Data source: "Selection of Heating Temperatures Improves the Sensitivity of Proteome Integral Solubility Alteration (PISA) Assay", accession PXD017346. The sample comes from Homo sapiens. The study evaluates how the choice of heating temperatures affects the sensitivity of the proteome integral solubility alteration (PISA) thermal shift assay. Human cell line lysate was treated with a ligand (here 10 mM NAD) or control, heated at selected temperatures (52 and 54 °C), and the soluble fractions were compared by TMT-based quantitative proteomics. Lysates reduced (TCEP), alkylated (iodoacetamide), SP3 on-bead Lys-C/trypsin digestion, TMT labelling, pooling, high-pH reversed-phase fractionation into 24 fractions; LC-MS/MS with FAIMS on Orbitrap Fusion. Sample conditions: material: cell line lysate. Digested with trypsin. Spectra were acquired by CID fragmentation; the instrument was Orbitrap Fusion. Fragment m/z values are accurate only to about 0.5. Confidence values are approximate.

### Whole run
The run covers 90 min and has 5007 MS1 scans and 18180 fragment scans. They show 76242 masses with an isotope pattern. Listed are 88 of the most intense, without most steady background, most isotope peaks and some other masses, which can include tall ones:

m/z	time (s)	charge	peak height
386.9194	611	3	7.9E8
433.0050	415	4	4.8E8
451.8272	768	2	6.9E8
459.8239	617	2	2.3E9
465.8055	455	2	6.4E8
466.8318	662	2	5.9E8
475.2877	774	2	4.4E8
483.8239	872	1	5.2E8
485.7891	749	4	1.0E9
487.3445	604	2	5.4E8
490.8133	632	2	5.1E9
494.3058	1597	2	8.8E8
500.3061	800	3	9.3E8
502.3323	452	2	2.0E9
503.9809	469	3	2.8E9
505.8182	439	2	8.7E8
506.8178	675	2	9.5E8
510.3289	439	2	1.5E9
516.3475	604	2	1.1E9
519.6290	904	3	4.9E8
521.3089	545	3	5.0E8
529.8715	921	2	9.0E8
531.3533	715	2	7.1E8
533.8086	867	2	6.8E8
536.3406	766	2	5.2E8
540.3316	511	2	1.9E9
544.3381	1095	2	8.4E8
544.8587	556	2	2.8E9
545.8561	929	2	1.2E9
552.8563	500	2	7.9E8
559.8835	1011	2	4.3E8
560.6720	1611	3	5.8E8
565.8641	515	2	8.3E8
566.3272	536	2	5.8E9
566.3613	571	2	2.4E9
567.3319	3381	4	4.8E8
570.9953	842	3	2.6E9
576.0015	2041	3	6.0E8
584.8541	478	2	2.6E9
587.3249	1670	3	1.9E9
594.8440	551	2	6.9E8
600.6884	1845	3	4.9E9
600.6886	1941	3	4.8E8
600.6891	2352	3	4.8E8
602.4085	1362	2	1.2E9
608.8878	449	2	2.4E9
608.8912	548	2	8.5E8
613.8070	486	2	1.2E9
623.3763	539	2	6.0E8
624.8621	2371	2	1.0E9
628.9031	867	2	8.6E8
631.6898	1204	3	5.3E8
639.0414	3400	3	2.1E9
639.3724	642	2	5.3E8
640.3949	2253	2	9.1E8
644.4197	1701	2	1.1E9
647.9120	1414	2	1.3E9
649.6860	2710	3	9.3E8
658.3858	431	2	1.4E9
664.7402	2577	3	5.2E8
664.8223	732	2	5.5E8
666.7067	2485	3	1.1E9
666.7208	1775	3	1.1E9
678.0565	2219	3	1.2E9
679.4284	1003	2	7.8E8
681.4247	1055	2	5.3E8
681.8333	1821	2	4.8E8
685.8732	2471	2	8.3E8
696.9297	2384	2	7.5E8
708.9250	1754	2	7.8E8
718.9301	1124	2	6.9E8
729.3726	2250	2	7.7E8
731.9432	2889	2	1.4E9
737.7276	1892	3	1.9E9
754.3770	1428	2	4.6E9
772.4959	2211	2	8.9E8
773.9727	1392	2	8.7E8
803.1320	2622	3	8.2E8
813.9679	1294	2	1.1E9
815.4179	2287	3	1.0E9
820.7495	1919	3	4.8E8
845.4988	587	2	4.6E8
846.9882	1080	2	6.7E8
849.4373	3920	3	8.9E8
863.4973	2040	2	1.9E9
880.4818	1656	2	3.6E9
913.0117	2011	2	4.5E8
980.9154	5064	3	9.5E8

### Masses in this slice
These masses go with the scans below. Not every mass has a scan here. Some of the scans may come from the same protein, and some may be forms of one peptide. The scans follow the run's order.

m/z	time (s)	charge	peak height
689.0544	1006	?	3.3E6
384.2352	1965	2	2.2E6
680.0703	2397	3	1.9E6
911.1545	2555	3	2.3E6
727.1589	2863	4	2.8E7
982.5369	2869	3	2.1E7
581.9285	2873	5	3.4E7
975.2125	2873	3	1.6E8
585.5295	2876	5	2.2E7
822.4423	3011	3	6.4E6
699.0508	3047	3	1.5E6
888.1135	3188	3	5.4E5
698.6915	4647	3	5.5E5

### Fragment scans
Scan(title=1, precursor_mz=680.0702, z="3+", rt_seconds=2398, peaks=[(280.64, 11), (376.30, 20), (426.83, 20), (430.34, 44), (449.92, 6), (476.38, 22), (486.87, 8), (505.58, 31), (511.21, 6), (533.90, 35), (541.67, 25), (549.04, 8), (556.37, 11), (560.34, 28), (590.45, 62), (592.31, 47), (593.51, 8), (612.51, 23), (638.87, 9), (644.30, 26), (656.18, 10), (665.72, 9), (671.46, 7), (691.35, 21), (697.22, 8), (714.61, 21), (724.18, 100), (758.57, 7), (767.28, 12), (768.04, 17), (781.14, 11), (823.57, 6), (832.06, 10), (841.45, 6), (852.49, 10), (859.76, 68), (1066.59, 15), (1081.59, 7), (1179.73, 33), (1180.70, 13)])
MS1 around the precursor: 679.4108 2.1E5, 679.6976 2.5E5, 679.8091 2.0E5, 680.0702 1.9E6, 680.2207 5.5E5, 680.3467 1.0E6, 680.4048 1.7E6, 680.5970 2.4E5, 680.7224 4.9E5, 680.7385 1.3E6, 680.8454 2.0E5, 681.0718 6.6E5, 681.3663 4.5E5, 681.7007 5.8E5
Top hit: [+229.1629]-VNLPGAAVDLPAVSEK[+229.1629] (confidence 99%)
Peaks accounted for: y1+ 376.30, b7++ 426.83, y6++ 430.34, b8++ 476.38, y7++ 486.87, b9++ 533.90, b3+ 556.37, b10++ 590.45, y3+ 592.31, b11++ 638.87, y4+ 691.35, b13++ 724.18, b14-H2O++ 758.57, b14++ 767.28, b15++ 832.06, y6-H2O+ 841.45, b7+ 852.49, b9+ 1066.59, b10+ 1179.73, b10+ 13C 1180.70

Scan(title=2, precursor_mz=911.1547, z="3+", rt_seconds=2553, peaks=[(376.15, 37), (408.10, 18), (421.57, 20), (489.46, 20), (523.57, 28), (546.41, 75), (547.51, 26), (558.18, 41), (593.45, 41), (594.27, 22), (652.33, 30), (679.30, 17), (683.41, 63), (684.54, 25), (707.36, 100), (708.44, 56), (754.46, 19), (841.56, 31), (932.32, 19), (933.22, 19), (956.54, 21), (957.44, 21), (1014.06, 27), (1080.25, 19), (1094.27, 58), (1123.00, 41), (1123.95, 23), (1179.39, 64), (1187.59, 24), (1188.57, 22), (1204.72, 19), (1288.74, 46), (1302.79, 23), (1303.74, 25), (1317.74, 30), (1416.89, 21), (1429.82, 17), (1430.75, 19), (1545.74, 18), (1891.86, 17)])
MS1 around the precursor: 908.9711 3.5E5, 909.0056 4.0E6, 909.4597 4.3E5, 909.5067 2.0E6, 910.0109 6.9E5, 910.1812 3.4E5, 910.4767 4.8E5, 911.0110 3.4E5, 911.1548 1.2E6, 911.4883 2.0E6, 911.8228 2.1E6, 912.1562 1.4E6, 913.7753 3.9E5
Top hit: [+229.1629]-TGVGYPQLSAVIEC[+57.0215]ADSAHGLK[+229.1629] (confidence 99%)
Peaks accounted for: y1+ 376.15, y6++ 421.57, y2+ 489.46, b8++ 523.57, y3+ 546.41, y3+ 13C 547.51, b11++ 652.33, a5+ 679.30, y4+ 683.41, y4+ 13C 684.54, b5+ 707.36, y5+ 754.46, y6+ 841.56, y7+ 956.54, y19++ 1123.00, y9+ 1187.59, y9+ 13C 1188.57, b11+ 1302.79, y11+ 1429.82, y11+ 13C 1430.75

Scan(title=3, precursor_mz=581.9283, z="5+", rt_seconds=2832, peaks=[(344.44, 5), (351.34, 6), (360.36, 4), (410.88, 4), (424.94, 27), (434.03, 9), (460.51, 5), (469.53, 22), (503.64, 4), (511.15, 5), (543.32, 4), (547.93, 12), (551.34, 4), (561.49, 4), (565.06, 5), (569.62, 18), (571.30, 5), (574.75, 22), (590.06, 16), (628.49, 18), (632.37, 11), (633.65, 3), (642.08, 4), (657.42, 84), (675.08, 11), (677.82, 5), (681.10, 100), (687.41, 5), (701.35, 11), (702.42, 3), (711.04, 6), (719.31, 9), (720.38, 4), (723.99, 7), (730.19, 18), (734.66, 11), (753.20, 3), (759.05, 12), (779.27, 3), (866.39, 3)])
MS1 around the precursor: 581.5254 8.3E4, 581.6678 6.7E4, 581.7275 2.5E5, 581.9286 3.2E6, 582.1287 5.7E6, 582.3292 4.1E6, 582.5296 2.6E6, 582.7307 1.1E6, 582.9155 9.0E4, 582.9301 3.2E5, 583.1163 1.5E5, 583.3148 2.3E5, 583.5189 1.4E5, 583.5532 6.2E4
Top hit: [+229.1629]-TATESFASDPILYRPVAVALDT[-18.0106]K[+229.1629] (confidence 25%) or [+229.1629]-TATESFASDPILYRPVAVALD[-18.0106]TK[+229.1629] (confidence 15%) or none of these (confidence 60%)
Same sequence; the site is what is uncertain.
Peaks accounted for (best match): b6++ 434.03, b7++ 469.53, y14+++ 590.06, b4+ 632.37, y16+++ 657.42, y17+++ 681.10, y4+ 687.41, b5-H2O+ 701.35, b5-H2O+ 13C 702.42, b5+ 719.31, b5+ 13C 720.38, y19+++ 759.05, y12++ 779.27, b6+ 866.39

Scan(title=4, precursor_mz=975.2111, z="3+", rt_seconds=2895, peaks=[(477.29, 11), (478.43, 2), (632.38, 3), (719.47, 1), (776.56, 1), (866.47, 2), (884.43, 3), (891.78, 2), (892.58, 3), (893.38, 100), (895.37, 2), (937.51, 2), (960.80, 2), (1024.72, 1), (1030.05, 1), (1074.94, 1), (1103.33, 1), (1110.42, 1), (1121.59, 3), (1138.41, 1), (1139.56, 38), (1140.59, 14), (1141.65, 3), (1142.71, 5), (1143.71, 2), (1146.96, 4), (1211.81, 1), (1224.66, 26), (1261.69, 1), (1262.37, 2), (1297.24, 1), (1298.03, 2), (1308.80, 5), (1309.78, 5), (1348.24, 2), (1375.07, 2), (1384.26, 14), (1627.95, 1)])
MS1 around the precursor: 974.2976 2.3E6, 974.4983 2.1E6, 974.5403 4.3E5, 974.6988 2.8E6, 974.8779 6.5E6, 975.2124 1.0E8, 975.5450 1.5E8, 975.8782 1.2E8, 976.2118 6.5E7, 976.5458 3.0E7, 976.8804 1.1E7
Top hit: [+229.1629]-TATESFASDPILYRPVAVALDTK[+229.1629] (confidence 99%)
Peaks accounted for: y2+ 477.29, y2+ 13C 478.43, b4+ 632.38, b6+ 866.47, b14++ 891.78, y14++ 893.38, b7+ 937.51, b9-H2O+ 1121.59, b9+ 1139.56, b9+ 13C 1140.59, y9+ 1142.71, y9+ 13C 1143.71, y19++ 1146.96

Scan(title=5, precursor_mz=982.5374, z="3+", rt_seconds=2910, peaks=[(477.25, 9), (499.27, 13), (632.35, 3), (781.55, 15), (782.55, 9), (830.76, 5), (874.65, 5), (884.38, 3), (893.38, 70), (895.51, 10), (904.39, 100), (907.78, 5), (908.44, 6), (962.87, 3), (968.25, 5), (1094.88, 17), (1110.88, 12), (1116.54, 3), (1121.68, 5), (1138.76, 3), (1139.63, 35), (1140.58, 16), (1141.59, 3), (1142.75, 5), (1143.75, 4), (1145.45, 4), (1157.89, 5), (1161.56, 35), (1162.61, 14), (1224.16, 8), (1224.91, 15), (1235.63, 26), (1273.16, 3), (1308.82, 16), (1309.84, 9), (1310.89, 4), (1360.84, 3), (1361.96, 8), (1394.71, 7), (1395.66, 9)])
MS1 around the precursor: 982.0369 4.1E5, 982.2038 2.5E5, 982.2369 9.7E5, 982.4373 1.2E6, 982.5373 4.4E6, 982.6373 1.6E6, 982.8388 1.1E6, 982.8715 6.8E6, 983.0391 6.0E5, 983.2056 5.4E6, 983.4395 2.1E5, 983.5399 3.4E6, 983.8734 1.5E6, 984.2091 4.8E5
Top hit: [+229.1629]-TATESFASDPILYRPVAVALDTK[+229.1629] with a sodium ion in place of a proton (+21.982 Da) (unlocalised) (confidence 40%) or none of these (confidence 60%)
Peaks accounted for: y2+ 477.25, b4+ 632.35, y14++ 893.38, y9+ 1142.75, y9+ 13C 1143.75, y19++ 1157.89, b9+ 1161.56, b9+ 13C 1162.61, b21++ 1235.63, y21++ 1273.16

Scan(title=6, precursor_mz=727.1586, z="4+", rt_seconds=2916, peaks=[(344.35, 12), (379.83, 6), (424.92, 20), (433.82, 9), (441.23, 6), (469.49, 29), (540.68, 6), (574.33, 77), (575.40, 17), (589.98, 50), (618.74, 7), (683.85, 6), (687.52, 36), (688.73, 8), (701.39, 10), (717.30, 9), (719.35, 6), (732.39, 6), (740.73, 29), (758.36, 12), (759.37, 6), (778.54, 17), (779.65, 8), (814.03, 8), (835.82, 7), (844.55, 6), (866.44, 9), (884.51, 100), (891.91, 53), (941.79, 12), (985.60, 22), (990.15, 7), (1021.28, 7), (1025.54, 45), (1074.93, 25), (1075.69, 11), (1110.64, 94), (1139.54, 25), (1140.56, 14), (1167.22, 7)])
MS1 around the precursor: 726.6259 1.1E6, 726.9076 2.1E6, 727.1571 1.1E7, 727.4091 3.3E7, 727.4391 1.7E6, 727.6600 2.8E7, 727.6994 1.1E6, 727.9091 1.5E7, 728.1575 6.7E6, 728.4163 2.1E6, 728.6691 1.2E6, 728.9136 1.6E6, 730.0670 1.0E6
Relative to scan 4, the neutral mass is about 18.01 Da lighter. Recurring here: scan 4's b6+, b9+ and b14++. Shifted by that mass, divided by the ion's charge: scan 4's y14++ to 884.51.
Top hit: [+229.1629]-TATESFASDPILYRPVAVALDT[-18.0106]K[+229.1629] (confidence 70%) or [+229.1629]-TATESFASDPILYRPVAVALD[-18.0106]TK[+229.1629] (confidence 20%)
Same sequence; the site is what is uncertain.
Peaks accounted for (best match): y4++ 344.35, y5++ 379.83, b6++ 433.82, y2-H2O+ 441.23, b7++ 469.49, y3+ 574.33, y3+ 13C 575.40, y14+++ 589.98, y4+ 687.52, b5-H2O+ 701.39, b5+ 719.35, y5+ 758.36, y5+ 13C 759.37, b6+ 866.44, y14++ 884.51, b14++ 891.91, y15++ 941.79, b17++ 1025.54, b18++ 1074.93, b9+ 1139.54, b9+ 13C 1140.56

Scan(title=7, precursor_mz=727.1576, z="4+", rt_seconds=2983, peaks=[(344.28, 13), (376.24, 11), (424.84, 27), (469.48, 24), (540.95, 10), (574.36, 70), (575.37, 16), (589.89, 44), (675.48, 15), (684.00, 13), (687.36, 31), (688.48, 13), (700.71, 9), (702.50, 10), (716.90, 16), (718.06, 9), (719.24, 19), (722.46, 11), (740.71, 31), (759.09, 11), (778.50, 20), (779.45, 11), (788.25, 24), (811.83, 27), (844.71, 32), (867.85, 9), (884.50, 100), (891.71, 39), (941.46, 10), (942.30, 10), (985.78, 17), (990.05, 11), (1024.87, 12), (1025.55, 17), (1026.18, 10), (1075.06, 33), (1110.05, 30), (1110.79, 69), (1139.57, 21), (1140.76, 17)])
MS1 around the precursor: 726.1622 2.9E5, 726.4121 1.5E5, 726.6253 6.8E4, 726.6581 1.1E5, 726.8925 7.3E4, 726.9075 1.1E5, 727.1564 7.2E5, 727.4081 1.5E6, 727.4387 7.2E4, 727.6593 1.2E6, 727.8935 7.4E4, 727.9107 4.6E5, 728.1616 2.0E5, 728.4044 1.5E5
Against scan 4, the neutral mass is about 18.01 Da lighter. The peaks in common include that scan's b9+ and b14++. Moved by the same mass, divided by the ion's charge: scan 4's y14++ to 884.50.
Top hit: [+229.1629]-TATESFASDPILYRPVAVALDT[-18.0106]K[+229.1629] (confidence 55%) or [+229.1629]-TATESFASDPILYRPVAVALD[-18.0106]TK[+229.1629] (confidence 35%)
Same sequence; the site is what is uncertain.
Peaks accounted for (best match): y4++ 344.28, y1+ 376.24, y3+ 574.36, y3+ 13C 575.37, y14+++ 589.89, b11++ 675.48, y4+ 687.36, y4+ 13C 688.48, b5+ 719.24, y11++ 722.46, y19+++ 759.09, y14++ 884.50, b14++ 891.71, y15++ 941.46, b17++ 1025.55, b18++ 1075.06, b19++ 1110.05, b9+ 1139.57, b9+ 13C 1140.76

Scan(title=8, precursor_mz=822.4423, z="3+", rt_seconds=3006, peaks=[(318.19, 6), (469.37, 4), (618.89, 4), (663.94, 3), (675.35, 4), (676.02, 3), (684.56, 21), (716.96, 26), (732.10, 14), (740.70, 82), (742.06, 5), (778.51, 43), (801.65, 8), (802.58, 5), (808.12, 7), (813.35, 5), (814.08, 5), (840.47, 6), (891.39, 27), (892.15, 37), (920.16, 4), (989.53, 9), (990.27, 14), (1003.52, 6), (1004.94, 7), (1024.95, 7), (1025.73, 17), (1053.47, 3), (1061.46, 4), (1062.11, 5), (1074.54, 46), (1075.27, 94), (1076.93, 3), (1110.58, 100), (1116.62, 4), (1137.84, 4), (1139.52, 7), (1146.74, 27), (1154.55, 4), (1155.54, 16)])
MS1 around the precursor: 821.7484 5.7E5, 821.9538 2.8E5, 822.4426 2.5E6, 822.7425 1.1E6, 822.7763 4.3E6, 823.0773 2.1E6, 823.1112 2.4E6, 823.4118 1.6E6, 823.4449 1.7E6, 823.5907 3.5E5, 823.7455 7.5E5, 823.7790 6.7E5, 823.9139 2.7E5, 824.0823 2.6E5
Compared with scan 4, this peptide measures about 458.31 Da lighter. Recurring here: that scan's b9+ and b14++. Moved by the same mass, divided by the ion's charge: that scan's y9+ to 684.56 (y7+ here), y14++ to 663.94 (y12++ here).
Top hit: [+229.1629]-TATESFASDPILYRPVAVALD (confidence 90%)
Peaks accounted for: y3+ 318.19, b10++ 618.89, y12++ 663.94, b11++ 675.35, y7+ 684.56, b12++ 732.10, b13++ 813.35, y8+ 840.47, b14++ 891.39, b16++ 989.53, y9+ 1003.52, b17++ 1024.95, b18++ 1074.54, b19++ 1110.58, y10+ 1116.62, b9+ 1139.52

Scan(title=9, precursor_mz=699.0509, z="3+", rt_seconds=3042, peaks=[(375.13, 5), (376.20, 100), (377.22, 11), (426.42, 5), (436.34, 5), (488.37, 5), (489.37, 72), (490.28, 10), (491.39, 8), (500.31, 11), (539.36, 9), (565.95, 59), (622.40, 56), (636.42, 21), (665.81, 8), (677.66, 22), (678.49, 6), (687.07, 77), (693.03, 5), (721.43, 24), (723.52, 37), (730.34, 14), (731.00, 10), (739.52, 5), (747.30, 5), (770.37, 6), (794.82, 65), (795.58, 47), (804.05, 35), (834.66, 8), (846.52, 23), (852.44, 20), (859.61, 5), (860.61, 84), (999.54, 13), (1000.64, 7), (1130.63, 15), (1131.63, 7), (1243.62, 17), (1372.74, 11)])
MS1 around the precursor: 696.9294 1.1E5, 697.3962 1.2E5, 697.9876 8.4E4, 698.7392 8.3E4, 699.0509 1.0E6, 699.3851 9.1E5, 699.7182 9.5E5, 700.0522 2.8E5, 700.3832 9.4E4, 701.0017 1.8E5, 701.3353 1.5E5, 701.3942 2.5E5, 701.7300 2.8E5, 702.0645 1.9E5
Top hit: [+229.1629]-PVIC[+57.0215]ATQMLESM[+15.9949]IK[+229.1629] (confidence 99%)
Peaks accounted for: y1+ 376.20, y1+ 13C 377.22, b2+ 426.42, b6++ 436.34, y2+ 489.37, y2+ 13C 490.28, b7++ 500.31, b3+ 539.36, b8++ 565.95, b9++ 622.40, y3+ 636.42, b10++ 687.07, precursor-H2O+++ 693.03, b11-H2O++ 721.43, y4+ 723.52, b11++ 730.34, b12-H2O++ 794.82, b12++ 804.05, y5+ 852.44, b13++ 860.61, b7+ 999.54, b7+ 13C 1000.64, b8+ 1130.63, b8+ 13C 1131.63, b9+ 1243.62, b10+ 1372.74

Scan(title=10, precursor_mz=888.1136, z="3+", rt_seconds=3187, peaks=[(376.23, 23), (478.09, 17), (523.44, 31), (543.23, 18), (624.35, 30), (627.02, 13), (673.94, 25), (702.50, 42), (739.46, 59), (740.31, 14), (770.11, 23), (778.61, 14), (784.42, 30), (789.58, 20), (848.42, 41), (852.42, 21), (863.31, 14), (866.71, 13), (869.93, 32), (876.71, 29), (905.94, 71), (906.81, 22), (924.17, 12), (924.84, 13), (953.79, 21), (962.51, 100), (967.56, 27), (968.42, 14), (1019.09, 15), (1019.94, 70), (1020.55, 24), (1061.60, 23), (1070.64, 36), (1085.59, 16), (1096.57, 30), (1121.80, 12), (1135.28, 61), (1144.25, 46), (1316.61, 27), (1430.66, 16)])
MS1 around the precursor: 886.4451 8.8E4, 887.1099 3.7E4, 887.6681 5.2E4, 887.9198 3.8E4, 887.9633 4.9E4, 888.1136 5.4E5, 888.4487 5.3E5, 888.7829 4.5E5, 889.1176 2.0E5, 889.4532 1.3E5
Top hit: [+229.1629]-EHMPTFLFNGYEDLDTFK[+229.1629] (confidence 99%)
Peaks accounted for: y1+ 376.23, y2+ 523.44, b7++ 543.23, y3+ 624.35, b9++ 673.94, b10++ 702.50, y4+ 739.46, y4+ 13C 740.31, y11++ 789.58, b12++ 848.42, y5+ 852.42, b13++ 905.94, b14++ 962.51, y6+ 967.56, y6+ 13C 968.42, b15++ 1019.94, b16-H2O++ 1061.60, b16++ 1070.64, b7+ 1085.59, y7+ 1096.57, b17++ 1144.25, y9+ 1316.61, y10+ 1430.66

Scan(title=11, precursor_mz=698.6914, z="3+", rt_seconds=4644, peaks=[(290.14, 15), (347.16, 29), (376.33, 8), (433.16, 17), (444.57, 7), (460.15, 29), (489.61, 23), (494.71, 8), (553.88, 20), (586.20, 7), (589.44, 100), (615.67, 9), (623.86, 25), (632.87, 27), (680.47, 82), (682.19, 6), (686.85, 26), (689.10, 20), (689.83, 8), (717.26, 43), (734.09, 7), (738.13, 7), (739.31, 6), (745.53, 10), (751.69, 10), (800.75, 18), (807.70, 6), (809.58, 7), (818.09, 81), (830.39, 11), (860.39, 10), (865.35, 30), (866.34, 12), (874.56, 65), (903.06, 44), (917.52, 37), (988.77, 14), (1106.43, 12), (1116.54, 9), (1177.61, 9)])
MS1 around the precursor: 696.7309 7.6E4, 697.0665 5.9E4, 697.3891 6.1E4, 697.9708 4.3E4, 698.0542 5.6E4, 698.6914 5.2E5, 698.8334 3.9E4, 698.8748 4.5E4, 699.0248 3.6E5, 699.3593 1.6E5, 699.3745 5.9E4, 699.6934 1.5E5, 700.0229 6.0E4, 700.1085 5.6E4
Top hit: [+229.1629]-ELMMMLQASLQEIGDR (confidence 99%)
Peaks accounted for: y2+ 290.14, y3+ 347.16, b5++ 433.16, y4+ 460.15, y9++ 494.71, b7++ 553.88, b8++ or y5+ 589.44, y11++ 615.67, b9-H2O++ 623.86, b9++ 632.87, b10-H2O++ or y12++ 680.47, b10++ 689.83, y6+ 717.26, b12++ 818.09, y7+ 830.39, b5+ 865.35, b5+ 13C 866.34, b13++ 874.56, b14++ 903.06, y8+ 917.52, b7+ 1106.43, y10+ 1116.54, b8+ 1177.61

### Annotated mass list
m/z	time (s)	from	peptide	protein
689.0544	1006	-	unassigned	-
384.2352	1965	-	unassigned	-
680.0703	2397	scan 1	[+229.1629]-VNLPGAAVDLPAVSEK[+229.1629]	PKM
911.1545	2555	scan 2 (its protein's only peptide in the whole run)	[+229.1629]-TGVGYPQLSAVIEC[+57.0215]ADSAHGLK[+229.1629]	GMPR (rests on one peptide)
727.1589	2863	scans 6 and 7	[+229.1629]-TATESFASDPILYRPVAVALDT[-18.0106]K[+229.1629] (site uncertain)	PKM
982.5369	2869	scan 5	[+229.1629]-TATESFASDPILYRPVAVALDTK[+229.1629] + a sodium ion in place of a proton (+21.982 Da) (site open) (only a guess)	PKM, if the peptide is right
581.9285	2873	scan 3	[+229.1629]-TATESFASDPILYRPVAVALDT[-18.0106]K[+229.1629] (only a guess)	PKM, if the peptide is right
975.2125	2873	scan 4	[+229.1629]-TATESFASDPILYRPVAVALDTK[+229.1629]	PKM
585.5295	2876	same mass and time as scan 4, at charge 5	[+229.1629]-TATESFASDPILYRPVAVALDTK[+229.1629]	PKM
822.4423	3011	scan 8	[+229.1629]-TATESFASDPILYRPVAVALD	PKM
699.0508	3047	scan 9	[+229.1629]-PVIC[+57.0215]ATQMLESM[+15.9949]IK[+229.1629]	PKM
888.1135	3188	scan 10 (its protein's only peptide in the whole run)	[+229.1629]-EHMPTFLFNGYEDLDTFK[+229.1629]	SASH1 (rests on one peptide)
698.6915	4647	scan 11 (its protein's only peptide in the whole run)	[+229.1629]-ELMMMLQASLQEIGDR	ZW10 (rests on one peptide)

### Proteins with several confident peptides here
- Scans 1, 4, 6, 7, 8 and 9: 4 peptides of Pyruvate kinase PKM (PKM, P14618). These scans cover residues 93-115, 209-224 and 323-336 of its 531 residues. Scans 3 and 5 may belong here too.